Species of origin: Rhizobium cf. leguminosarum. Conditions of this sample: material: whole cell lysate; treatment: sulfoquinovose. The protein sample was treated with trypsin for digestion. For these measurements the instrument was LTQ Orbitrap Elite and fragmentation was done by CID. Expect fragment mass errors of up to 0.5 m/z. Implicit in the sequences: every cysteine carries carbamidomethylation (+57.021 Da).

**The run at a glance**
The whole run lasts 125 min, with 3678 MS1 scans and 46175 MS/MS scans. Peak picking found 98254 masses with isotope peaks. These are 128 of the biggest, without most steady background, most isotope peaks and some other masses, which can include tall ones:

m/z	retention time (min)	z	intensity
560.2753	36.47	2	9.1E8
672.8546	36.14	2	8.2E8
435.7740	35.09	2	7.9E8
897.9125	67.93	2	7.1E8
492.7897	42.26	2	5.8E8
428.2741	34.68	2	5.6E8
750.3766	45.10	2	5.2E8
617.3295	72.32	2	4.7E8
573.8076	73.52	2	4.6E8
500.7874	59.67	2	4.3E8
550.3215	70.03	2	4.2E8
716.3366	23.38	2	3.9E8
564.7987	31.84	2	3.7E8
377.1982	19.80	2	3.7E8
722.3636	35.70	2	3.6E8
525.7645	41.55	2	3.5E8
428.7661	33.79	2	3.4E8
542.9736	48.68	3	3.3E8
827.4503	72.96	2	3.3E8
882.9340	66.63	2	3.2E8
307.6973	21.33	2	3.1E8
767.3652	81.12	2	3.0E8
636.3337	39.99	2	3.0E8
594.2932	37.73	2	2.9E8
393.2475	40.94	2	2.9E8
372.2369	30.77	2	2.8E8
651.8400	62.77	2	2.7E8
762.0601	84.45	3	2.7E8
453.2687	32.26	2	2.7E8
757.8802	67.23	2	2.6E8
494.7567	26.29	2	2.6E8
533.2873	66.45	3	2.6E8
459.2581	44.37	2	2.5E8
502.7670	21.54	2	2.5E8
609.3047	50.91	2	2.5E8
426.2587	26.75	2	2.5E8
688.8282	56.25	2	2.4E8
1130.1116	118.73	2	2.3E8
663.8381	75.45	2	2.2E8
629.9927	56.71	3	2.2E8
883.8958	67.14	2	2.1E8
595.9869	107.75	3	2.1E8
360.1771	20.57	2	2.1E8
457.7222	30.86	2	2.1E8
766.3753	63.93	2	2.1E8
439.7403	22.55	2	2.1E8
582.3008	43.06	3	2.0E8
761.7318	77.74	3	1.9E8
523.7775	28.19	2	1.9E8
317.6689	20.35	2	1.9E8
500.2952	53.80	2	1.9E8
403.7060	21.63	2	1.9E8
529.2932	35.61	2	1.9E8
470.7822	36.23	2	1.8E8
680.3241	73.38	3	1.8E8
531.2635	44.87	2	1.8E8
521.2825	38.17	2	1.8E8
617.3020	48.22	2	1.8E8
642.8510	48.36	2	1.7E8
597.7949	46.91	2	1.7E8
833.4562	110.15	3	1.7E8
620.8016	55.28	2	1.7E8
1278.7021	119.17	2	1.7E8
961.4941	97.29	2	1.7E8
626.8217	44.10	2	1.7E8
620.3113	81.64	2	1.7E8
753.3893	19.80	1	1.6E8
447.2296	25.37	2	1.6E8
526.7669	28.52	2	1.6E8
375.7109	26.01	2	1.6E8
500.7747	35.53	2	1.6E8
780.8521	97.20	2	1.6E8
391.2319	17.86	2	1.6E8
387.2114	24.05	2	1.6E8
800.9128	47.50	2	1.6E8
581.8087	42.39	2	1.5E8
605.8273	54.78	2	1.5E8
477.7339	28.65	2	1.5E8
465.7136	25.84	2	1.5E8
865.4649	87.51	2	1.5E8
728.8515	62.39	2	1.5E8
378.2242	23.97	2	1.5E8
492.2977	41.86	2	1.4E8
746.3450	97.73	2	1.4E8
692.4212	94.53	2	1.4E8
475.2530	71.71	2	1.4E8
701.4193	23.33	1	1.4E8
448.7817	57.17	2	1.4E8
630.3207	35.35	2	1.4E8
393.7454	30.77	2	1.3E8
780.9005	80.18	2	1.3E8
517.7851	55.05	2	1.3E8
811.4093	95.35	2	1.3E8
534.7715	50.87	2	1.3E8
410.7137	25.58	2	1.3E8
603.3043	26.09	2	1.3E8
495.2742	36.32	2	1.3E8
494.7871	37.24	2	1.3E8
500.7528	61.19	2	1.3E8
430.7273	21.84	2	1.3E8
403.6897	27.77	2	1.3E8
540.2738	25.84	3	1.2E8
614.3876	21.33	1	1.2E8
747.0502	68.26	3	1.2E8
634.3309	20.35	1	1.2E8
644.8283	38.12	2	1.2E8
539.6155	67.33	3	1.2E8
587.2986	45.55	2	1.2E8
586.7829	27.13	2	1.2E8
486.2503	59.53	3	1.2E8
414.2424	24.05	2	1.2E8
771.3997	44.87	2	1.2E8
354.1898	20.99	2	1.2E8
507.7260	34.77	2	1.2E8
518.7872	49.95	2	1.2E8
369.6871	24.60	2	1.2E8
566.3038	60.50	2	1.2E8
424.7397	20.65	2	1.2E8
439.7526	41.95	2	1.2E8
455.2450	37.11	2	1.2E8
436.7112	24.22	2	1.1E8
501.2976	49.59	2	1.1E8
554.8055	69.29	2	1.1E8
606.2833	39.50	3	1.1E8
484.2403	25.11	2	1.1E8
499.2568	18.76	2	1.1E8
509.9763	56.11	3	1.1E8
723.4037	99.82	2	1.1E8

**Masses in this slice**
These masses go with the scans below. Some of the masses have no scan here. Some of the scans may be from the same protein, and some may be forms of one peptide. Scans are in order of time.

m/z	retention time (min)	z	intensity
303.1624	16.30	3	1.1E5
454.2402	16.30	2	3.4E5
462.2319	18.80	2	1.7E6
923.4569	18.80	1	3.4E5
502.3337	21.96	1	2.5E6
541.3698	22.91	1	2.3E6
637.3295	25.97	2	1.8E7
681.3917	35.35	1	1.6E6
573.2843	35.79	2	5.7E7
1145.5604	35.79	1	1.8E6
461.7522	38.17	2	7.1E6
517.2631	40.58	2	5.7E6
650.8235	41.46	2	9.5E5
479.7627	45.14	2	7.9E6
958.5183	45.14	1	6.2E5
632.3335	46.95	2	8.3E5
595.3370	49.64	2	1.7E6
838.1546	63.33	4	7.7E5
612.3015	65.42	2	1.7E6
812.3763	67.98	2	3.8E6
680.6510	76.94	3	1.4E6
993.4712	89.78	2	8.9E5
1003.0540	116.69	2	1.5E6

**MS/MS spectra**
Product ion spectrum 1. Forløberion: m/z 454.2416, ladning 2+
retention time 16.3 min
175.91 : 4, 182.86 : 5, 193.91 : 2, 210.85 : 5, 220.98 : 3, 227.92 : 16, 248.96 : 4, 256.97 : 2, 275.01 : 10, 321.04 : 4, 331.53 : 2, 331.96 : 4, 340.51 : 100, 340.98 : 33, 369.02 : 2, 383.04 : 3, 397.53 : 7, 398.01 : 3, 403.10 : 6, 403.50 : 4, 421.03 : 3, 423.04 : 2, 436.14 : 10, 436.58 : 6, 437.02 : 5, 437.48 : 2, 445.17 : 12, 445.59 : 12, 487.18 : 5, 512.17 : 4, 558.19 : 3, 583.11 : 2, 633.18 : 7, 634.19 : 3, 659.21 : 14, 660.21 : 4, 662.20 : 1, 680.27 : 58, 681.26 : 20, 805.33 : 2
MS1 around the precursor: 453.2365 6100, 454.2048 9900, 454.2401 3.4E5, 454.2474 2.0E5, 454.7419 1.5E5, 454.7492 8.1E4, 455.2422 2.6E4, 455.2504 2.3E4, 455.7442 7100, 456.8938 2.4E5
Fragment annotation:
383.04  y3 +HAR
512.17  y4 +E
583.11  y5 +A
680.27  y6 +P
340.51  y6++
227.92  b2 +LN
445.17  parent-H2O++
681.26  y6 isotope
Best candidate: LNPAEHAR
How sure: highly likely, 85%
Alternatives: something else (less likely, 15%)
Protein: 2-oxo-4-hydroxy-4-carboxy-5-ureidoimidazoline decarboxylase (uraD, A0A7Y2W8B4, Rhizobium laguerreae)

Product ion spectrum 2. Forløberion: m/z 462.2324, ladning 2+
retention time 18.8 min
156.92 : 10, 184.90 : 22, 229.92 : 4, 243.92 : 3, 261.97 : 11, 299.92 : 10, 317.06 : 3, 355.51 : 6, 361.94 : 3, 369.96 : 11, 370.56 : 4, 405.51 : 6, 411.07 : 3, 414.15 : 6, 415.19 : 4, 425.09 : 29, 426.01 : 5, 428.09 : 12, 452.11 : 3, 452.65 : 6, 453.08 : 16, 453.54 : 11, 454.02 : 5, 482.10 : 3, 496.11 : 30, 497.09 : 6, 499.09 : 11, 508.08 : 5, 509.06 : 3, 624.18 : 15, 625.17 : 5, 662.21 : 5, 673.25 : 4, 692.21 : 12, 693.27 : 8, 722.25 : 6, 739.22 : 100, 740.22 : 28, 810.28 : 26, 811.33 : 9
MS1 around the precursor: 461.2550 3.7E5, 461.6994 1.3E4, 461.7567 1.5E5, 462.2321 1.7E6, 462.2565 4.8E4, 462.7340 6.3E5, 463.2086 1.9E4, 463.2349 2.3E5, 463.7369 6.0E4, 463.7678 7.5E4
Fragment annotation:
425.09  y3 +SYR
496.11  y4 +A
624.18  y5 +K
739.22  y6 +D
369.96  y6++
810.28  y7 +A
405.51  y7++
184.90  b2 +[+42.0106]-AA
299.92  b3 +D
428.09  b4 +K
499.09  b5 +A
722.25  y6-NH3
411.07  b4-NH3
482.10  b5-NH3
156.92  a2
453.08  parent-H2O++
426.01  y3 isotope
497.09  y4 isotope
625.17  y5 isotope
740.22  y6 isotope
811.33  y7 isotope
Best candidate: [+42.0106]-AADKASYR
How sure: almost certain, 99%
Protein: Acyltransferase (HFO42_32900, A0AAJ1EHG4, Rhizobium leguminosarum)

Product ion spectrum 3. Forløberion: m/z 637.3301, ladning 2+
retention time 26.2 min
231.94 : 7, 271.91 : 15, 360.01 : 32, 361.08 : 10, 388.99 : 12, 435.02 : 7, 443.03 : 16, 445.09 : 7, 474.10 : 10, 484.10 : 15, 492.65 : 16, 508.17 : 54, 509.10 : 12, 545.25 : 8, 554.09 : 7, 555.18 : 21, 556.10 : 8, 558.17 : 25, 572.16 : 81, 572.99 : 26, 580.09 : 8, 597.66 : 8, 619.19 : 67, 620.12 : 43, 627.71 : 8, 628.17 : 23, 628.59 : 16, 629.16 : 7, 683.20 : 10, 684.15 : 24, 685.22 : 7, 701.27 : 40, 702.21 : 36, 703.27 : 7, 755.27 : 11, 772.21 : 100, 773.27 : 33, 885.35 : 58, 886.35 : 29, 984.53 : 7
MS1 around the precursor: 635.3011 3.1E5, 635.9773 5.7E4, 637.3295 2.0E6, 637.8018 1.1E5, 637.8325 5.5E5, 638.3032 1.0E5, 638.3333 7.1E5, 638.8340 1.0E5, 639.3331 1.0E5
Fragment annotation:
360.01  y3 +GRK
572.16  y5 +PD
701.27  y6 +E
772.21  y7 +A
885.35  y8 +L
443.03  y8++
984.53  y9 +V
492.65  y9++
558.17  y10++ +M
388.99  b4
554.09  y5-H2O
683.20  y6-H2O
755.27  y7-NH3
271.91  b3-H2O
484.10  b5-H2O
474.10  a5
555.18  b6-H2O or y5-NH3
684.15  b7-H2O or y6-NH3
628.17  parent-H2O++
572.99  y5 isotope
773.27  y7 isotope
886.35  y8 isotope
Best candidate: GTMVLAEPDGRK
How sure: almost certain, 99%
Protein: Large ribosomal subunit protein bL35 (rpmI, B5ZXR8, Rhizobium leguminosarum)

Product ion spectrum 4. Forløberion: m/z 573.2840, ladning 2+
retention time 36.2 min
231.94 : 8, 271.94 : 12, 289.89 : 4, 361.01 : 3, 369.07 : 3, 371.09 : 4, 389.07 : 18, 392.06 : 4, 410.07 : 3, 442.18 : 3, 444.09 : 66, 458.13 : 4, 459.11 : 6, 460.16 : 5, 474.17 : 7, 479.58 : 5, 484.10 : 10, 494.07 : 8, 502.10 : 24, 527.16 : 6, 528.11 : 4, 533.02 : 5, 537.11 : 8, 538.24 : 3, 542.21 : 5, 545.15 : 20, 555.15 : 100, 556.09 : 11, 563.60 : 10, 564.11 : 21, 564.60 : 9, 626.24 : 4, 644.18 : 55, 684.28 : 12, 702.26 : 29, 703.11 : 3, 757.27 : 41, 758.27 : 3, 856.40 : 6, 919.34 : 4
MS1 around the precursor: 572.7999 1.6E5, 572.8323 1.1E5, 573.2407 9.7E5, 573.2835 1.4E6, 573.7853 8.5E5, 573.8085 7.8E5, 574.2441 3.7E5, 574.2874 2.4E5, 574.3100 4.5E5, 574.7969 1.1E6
Relative to scan 3, the neutral mass is about 128.09 Da lighter. The peaks in common include that scan's b4. Shifted by that mass: scan 3's y3 to 231.94 (y2 here), y5 to 444.09 (y4 here), y7 to 644.18 (y6 here), y8 to 757.27 (y7 here), y9 to 856.40 (y8 here).
Fragment annotation:
231.94  y2 +GR
444.09  y4 +PD
644.18  y6 +AE
757.27  y7 +L
856.40  y8 +V
494.07  y9++ +M
289.89  b3 +GTM
389.07  b4 +V
502.10  b5 +L
702.26  b7 +AE
626.24  y6-H2O
271.94  b3-H2O
371.09  b4-H2O
484.10  b5-H2O
555.15  b6-H2O
684.28  b7-H2O
361.01  a4
474.17  a5
545.15  y10++ or a6
564.11  parent-H2O++
703.11  b7 isotope
758.27  y7 isotope
Best candidate: GTMVLAEPDGR
How sure: almost certain, 99%
Protein: Large ribosomal subunit protein bL35 (rpmI, B5ZXR8, Rhizobium leguminosarum)

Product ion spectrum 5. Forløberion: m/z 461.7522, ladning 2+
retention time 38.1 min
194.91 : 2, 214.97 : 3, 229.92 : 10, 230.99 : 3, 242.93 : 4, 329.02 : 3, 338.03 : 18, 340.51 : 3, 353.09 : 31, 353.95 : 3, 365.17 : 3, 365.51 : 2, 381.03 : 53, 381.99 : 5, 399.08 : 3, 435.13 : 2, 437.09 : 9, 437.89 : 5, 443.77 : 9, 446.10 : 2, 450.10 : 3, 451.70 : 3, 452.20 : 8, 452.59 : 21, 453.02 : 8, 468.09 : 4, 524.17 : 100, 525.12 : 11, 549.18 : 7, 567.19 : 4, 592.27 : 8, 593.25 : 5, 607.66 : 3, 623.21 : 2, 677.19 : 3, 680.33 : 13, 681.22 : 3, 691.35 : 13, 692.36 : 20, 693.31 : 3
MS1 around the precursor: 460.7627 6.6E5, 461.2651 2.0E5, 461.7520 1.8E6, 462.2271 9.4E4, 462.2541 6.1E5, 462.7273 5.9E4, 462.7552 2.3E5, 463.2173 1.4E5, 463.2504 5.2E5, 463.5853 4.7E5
Fragment annotation:
338.03  y2 +YR
437.09  y3 +V
524.17  y4 +S
623.21  y5 +V
680.33  y6 +G
242.93  b2 +EL
399.08  b4 +GV
381.03  b4-H2O
468.09  b5-H2O
567.19  b6-H2O
214.97  a2
452.59  parent-H2O++
381.99  b4-H2O isotope
525.12  y4 isotope
681.22  y6 isotope
Best candidate: ELGVSVYR
How sure: almost certain, 99%
Protein: DNA-binding transcriptional regulator NtrC (ntrC, A0A1S9G7J8, Rhizobium laguerreae)

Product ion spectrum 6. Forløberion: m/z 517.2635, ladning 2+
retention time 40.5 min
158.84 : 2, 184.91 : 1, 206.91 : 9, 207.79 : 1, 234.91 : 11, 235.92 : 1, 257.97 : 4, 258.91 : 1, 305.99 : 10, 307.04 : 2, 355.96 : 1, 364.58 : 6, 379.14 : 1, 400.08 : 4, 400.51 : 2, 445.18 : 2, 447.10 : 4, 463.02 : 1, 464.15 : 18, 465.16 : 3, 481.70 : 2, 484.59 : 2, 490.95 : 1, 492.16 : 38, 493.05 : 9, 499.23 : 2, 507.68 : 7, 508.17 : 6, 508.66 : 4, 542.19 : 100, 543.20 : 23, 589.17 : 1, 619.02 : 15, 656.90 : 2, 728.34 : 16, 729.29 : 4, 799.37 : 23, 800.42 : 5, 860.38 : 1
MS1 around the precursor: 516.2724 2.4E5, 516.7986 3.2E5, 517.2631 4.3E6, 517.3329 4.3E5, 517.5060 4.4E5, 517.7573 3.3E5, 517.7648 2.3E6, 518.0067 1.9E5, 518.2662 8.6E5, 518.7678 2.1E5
Fragment annotation:
445.18  y4
542.19  y5 +P
728.34  y6 +W
364.58  y6++
799.37  y7 +A
400.08  y7++
234.91  b2 +AY
305.99  b3 +A
492.16  b4 +W
589.17  b5 +P
206.91  a2
464.15  a4
508.17  parent-H2O++
493.05  b4 isotope
543.20  y5 isotope
729.29  y6 isotope
800.42  y7 isotope
Best candidate: AYAWPGNVR
How sure: almost certain, 99%
Protein: DNA-binding transcriptional regulator NtrC (ntrC, A0A1S9G7J8, Rhizobium laguerreae)

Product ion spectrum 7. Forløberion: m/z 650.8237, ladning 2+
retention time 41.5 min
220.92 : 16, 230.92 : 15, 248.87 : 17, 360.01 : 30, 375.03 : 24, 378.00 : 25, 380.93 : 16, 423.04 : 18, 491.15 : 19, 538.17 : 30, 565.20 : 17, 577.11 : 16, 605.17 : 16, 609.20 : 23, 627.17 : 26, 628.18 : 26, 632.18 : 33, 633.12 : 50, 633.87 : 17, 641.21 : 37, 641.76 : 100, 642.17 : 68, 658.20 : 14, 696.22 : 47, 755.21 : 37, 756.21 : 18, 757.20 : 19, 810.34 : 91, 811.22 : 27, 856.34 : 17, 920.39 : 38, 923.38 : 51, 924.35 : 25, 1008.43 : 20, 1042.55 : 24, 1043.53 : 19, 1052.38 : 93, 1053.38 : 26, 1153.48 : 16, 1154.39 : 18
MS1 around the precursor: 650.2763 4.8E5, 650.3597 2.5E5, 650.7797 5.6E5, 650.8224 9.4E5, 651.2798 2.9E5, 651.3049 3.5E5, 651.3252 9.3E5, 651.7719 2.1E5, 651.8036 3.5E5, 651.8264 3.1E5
Fragment annotation:
375.03  y3 +VEK
538.17  y4 +Y
609.20  y5 +A
696.22  y6 +S
810.34  y7 +N
923.38  y8 +L
1052.38  y9 +E
1153.48  y10 +T
248.87  b2 +FT
378.00  b3 +E
491.15  b4 +L
605.17  b5 +N
1154.39  b10
230.92  b2-H2O
360.01  b3-H2O
1008.43  b9-NH3
220.92  a2
577.11  y10++ or a5
641.76  parent-H2O++
811.22  y7 isotope
924.35  y8 isotope
1053.38  y9 isotope
Best candidate: FTELNSAYVEK
How sure: almost certain, 99%
Protein: 2-oxo-4-hydroxy-4-carboxy-5-ureidoimidazoline decarboxylase (uraD, A0A7Y2W8B4, Rhizobium laguerreae)

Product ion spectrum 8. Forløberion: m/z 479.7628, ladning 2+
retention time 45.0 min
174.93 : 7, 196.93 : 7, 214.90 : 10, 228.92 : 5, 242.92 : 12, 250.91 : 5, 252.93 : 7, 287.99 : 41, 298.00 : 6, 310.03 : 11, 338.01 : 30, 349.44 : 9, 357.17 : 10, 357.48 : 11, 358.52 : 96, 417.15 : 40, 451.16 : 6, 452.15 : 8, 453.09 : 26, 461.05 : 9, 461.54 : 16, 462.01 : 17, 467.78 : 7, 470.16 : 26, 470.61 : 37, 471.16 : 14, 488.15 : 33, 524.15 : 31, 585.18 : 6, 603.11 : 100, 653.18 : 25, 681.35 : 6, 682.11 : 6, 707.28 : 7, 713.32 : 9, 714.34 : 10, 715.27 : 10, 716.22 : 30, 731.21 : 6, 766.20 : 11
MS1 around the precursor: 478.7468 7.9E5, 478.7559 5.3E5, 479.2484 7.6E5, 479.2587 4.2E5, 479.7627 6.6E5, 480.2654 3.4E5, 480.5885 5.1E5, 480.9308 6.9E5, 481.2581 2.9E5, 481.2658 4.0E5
Fragment annotation:
174.93  y1 +R
287.99  y2 +L
417.15  y3 +E
488.15  y4 +A
603.11  y5 +D
716.22  y6 +I
358.52  y6++
242.92  b2 +EI
470.16  y4-H2O
585.18  y5-H2O
338.01  b3-H2O
453.09  b4-H2O
524.15  b5-H2O
653.18  b6-H2O
766.20  b7-H2O
214.90  a2
470.61  parent-H2O++
Best candidate: EIIDAELR
How sure: almost certain, 99%
Protein: DNA-binding transcriptional regulator NtrC (ntrC, A0A1S9G7J8, Rhizobium laguerreae)

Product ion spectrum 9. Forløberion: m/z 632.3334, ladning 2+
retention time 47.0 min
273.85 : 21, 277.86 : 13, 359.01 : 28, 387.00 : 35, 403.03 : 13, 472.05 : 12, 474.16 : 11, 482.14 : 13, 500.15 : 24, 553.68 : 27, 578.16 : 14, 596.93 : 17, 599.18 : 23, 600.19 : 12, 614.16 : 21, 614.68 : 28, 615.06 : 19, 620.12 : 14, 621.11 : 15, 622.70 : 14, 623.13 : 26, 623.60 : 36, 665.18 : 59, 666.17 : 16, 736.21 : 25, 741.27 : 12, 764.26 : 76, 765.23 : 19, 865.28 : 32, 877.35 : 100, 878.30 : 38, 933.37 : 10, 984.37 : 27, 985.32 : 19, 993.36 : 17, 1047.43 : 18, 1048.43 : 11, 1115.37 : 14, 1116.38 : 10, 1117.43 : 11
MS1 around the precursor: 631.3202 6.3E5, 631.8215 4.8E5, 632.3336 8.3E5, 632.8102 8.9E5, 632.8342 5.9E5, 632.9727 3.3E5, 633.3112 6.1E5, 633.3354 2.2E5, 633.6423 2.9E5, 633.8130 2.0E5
Fragment annotation:
578.16  y5
665.18  y6 +S
764.26  y7 +V
877.35  y8 +I
1047.43  y10 +GI
273.85  b3 +SEG
387.00  b4 +I
500.15  b5 +I
599.18  b6 +V
933.37  b9 +SCS
1117.43  b11 +AL
482.14  b5-H2O
359.01  a4
472.05  a5
623.60  parent-H2O++
600.19  b6 isotope
666.17  y6 isotope
765.23  y7 isotope
878.30  y8 isotope
1048.43  y10 isotope
Best candidate: SEGIIVSCSALK
How sure: almost certain, 99%
Protein: Gluconokinase (A4U53_34010, A0A179BD32, Rhizobium leguminosarum)

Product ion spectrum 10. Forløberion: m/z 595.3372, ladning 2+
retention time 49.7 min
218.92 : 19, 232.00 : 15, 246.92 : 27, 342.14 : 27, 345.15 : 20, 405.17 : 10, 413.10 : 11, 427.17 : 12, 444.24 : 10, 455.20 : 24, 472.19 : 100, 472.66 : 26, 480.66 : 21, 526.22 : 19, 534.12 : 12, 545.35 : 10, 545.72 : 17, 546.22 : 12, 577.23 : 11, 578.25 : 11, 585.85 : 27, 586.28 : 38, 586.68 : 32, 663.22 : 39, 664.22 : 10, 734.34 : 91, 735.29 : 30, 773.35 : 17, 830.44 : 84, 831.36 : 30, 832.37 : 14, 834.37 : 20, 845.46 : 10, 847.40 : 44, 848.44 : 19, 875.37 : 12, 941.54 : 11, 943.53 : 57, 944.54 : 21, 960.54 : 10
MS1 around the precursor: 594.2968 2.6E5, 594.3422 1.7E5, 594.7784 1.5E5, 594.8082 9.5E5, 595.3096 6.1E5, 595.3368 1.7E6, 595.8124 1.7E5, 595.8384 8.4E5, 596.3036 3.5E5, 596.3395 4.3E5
Fragment annotation:
232.00  y2 +GR
345.15  y3 +I
444.24  y4 +V
545.35  y5 +T
773.35  y7 +NN
830.44  y8 +G
943.53  y9 +I
472.19  y9++
545.72  y10++ +F
246.92  b2 +VF
845.46  b8
427.17  y4-NH3
342.14  b3-H2O
941.54  b9-NH3
218.92  a2
586.28  parent-H2O++
831.36  y8 isotope
944.54  y9 isotope
Best candidate: VFIGNNTVIGR
How sure: almost certain, 99%
Protein: Acyltransferase (HFO42_32900, A0AAJ1EHG4, Rhizobium leguminosarum)

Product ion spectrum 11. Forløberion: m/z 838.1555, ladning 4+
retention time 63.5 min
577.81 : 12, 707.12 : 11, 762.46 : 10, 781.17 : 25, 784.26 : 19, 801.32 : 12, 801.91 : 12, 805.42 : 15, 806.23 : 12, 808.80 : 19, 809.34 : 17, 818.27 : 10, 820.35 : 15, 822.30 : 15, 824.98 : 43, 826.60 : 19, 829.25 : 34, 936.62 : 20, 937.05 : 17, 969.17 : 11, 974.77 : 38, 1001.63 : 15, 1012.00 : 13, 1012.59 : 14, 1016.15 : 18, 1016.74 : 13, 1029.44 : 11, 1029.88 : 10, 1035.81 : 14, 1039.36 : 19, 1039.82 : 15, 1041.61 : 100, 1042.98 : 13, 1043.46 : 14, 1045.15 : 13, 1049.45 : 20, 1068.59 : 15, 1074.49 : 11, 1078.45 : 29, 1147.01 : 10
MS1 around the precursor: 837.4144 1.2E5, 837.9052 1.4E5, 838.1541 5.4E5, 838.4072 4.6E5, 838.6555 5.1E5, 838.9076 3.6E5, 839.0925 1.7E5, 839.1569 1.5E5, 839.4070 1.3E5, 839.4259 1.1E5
Fragment annotation: nothing assigned
Best candidate: no peptide assigned

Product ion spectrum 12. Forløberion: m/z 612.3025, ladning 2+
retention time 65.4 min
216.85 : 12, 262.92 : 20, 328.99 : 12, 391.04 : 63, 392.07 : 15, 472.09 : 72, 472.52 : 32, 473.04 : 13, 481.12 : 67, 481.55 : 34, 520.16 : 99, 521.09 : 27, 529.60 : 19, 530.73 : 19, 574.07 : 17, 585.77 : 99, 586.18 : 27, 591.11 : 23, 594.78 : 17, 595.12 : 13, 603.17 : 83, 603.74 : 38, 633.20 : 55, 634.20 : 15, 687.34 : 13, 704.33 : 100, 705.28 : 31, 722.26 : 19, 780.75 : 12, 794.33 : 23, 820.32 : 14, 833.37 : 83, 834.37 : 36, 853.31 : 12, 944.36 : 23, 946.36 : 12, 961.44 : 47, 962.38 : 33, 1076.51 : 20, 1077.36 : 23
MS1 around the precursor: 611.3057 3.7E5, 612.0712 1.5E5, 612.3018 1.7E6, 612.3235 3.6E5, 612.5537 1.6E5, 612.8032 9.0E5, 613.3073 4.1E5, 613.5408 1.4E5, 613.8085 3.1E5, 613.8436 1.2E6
Fragment annotation:
633.20  y5
704.33  y6 +A
833.37  y7 +E
961.44  y8 +Q
481.12  y8++
1076.51  y9 +D
262.92  b2 +FD
391.04  b3 +Q
591.11  b5 +EA
946.36  b8 +LEL
1077.36  b9 +M
944.36  y8-NH3
574.07  b5-NH3
520.16  y4 or b4
687.34  y6-NH3 or b6-NH3
603.17  parent-H2O++
392.07  b3 isotope
634.20  y5 isotope
705.28  y6 isotope
834.37  y7 isotope
962.38  y8 isotope
Best candidate: FDQEALELMK
How sure: almost certain, 99%
Protein: DNA-binding transcriptional regulator NtrC (ntrC, A0A1S9G7J8, Rhizobium laguerreae)

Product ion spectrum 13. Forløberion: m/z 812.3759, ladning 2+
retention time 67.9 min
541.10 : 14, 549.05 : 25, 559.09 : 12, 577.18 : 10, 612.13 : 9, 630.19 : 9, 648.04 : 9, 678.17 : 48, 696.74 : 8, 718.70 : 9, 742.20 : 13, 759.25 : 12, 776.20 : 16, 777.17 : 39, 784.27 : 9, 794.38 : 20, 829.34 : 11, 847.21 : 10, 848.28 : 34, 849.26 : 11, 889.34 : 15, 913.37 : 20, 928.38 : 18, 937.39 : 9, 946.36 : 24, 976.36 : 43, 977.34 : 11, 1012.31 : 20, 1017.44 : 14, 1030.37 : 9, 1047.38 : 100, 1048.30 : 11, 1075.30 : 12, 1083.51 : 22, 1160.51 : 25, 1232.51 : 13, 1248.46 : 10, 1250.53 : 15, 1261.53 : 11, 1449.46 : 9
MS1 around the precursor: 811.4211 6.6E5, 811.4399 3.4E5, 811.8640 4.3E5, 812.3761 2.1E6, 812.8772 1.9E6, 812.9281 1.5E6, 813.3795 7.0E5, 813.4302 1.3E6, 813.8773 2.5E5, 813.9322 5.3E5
Fragment annotation:
549.05  y4
678.17  y5 +E
777.17  y6 +V
848.28  y7 +A
976.36  y8 +Q
1047.38  y9 +A
1160.51  y10 +I
1261.53  y11 +T
696.74  y12++ +M
577.18  b6
776.20  b8 +AQ
847.21  b9 +A
946.36  b10 +V
1075.30  b11 +E
1449.46  b14 +ENM
1030.37  y9-NH3
559.09  b6-H2O
630.19  b7-H2O
829.34  b9-H2O
928.38  b10-H2O
759.25  b8-NH3 or y6-H2O
849.26  y7 isotope
977.34  y8 isotope
1048.30  y9 isotope
Best candidate: SGSMTIAQAVEENMR
How sure: almost certain, 99%
Protein: DNA-binding transcriptional regulator NtrC (ntrC, A0A1S9G7J8, Rhizobium laguerreae)

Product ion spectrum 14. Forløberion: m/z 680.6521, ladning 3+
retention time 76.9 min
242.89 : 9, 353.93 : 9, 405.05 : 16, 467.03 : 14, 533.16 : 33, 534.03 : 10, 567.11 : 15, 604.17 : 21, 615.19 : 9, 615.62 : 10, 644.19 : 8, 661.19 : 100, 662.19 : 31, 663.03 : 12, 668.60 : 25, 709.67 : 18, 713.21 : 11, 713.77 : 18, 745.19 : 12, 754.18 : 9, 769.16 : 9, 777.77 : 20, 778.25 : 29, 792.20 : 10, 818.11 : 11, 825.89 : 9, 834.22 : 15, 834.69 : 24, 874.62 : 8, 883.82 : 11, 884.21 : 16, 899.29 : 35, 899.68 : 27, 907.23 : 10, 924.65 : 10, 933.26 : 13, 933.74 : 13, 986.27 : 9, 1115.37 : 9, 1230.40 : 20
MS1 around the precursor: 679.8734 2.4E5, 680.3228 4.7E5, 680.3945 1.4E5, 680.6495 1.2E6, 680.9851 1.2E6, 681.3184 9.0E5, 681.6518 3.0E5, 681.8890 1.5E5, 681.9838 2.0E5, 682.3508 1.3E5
Fragment annotation: nothing assigned
Best candidate: unidentified

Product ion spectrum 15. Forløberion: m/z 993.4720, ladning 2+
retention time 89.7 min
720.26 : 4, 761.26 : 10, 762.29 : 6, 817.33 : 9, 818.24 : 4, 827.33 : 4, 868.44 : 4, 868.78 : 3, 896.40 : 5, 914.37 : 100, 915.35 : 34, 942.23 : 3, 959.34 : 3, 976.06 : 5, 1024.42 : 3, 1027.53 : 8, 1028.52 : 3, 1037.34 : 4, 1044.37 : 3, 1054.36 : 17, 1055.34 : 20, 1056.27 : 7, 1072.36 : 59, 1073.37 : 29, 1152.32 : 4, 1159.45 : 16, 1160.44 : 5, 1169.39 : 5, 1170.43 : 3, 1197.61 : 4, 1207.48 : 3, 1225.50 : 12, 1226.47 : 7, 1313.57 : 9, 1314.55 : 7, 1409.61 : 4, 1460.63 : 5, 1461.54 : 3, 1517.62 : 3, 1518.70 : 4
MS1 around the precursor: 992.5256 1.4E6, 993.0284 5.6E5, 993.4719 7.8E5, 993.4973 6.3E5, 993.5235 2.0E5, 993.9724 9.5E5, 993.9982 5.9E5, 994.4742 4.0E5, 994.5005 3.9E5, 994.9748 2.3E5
Fragment annotation:
720.26  y6
817.33  y7 +P
914.37  y8 +P
1027.53  y9 +L
1313.57  y12 +GDN
1460.63  y13 +F
1517.62  y14 +G
868.44  y16++ +FA
959.34  b9
1072.36  b10 +L
1169.39  b11 +P
896.40  y8-H2O
827.33  b8-H2O
942.23  b9-NH3
1054.36  b10-H2O
1055.34  b10-NH3
1044.37  a10
818.24  y7 isotope
915.35  y8 isotope
1028.52  y9 isotope
1056.27  b10-NH3 isotope
1073.37  b10 isotope
1170.43  b11 isotope
1314.55  y12 isotope
1461.54  y13 isotope
Best candidate: SYFAGFGDNLPPPGLYDR
How sure: highly likely, 90%
Protein: DNA-binding transcriptional regulator NtrC (ntrC, A0A1S9G7J8, Rhizobium laguerreae)

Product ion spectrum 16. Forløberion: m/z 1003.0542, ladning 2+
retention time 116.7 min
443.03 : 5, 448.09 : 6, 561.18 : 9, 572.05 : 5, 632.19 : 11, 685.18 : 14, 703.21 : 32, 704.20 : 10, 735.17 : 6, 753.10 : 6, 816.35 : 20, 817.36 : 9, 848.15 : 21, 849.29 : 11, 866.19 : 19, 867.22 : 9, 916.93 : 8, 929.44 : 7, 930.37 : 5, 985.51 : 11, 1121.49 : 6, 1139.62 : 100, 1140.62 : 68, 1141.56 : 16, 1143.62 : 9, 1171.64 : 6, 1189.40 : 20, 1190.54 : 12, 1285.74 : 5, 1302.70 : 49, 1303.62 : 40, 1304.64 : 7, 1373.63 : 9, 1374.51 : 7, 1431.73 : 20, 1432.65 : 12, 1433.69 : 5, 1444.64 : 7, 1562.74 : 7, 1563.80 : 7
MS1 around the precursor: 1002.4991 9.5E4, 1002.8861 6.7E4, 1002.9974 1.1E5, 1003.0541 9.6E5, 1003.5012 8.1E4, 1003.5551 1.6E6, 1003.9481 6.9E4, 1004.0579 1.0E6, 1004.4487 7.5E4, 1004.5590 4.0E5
Fragment annotation:
448.09  y4
561.18  y5 +L
632.19  y6 +A
816.35  y8 +LA
929.44  y9 +I
1139.62  y11 +PL
1302.70  y12 +Y
1431.73  y13 +E
1562.74  y14 +M
443.03  b4
866.19  b7 +MEY
1189.40  b10 +PLI
1373.63  b12 +LA
1444.64  b13 +A
1121.49  y11-H2O
1285.74  y12-NH3
685.18  b6-H2O
848.15  b7-H2O
1171.64  b10-H2O
703.21  b6 or y7
817.36  y8 isotope
849.29  b7-H2O isotope
867.22  b7 isotope
1140.62  y11 isotope
1190.54  b10 isotope
1303.62  y12 isotope
1374.51  b12 isotope
1432.65  y13 isotope
1563.80  y14 isotope
Best candidate: VLTEMEYPLILAALTATR
How sure: almost certain, 99%
Protein: DNA-binding transcriptional regulator NtrC (ntrC, A0A1S9G7J8, Rhizobium laguerreae)

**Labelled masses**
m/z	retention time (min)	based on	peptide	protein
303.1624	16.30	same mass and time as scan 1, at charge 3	LNPAEHAR	uraD
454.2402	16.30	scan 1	LNPAEHAR	uraD
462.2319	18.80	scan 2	[+42.0106]-AADKASYR	Acyltransferase (A0AAJ1EHG4)
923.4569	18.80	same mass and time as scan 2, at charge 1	[+42.0106]-AADKASYR	Acyltransferase (A0AAJ1EHG4)
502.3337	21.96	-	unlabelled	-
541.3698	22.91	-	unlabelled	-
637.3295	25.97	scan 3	GTMVLAEPDGRK	rpmI
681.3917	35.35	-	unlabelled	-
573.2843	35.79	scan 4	GTMVLAEPDGR	rpmI
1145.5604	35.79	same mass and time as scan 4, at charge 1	GTMVLAEPDGR	rpmI
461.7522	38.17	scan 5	ELGVSVYR	ntrC
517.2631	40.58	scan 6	AYAWPGNVR	ntrC
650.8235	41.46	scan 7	FTELNSAYVEK	uraD
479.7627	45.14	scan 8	EIIDAELR	ntrC
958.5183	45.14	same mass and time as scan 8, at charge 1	EIIDAELR	ntrC
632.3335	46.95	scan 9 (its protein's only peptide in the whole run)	SEGIIVSCSALK	Gluconokinase (A0A179BD32) (rests on one peptide)
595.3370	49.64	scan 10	VFIGNNTVIGR	Acyltransferase (A0AAJ1EHG4)
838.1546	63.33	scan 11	unlabelled	-
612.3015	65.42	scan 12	FDQEALELMK	ntrC
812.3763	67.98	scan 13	SGSMTIAQAVEENMR	ntrC
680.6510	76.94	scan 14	unlabelled	-
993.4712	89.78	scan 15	SYFAGFGDNLPPPGLYDR	ntrC
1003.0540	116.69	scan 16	VLTEMEYPLILAALTATR	ntrC

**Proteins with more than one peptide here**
- Scans 1 and 7: 2 peptides of 2-oxo-4-hydroxy-4-carboxy-5-ureidoimidazoline decarboxylase (uraD, A0A7Y2W8B4, Rhizobium laguerreae). These scans cover residues 92-110 of its 166 residues.
- Scans 2 and 10: 2 peptides of Acyltransferase (HFO42_32900, A0AAJ1EHG4, Rhizobium leguminosarum). These scans cover residues 3-10 and 75-85 of its 186 residues.
- Scans 3 and 4: 2 peptides of Large ribosomal subunit protein bL35 (rpmI, B5ZXR8, Rhizobium leguminosarum). These scans cover residues 46-57 of its 67 residues.
- Scans 5, 6, 8, 12, 13, 15 and 16: 7 peptides of DNA-binding transcriptional regulator NtrC (ntrC, A0A1S9G7J8, Rhizobium laguerreae). These scans cover residues 337-355, 376-383, 398-448 and 471-478 of its 483 residues.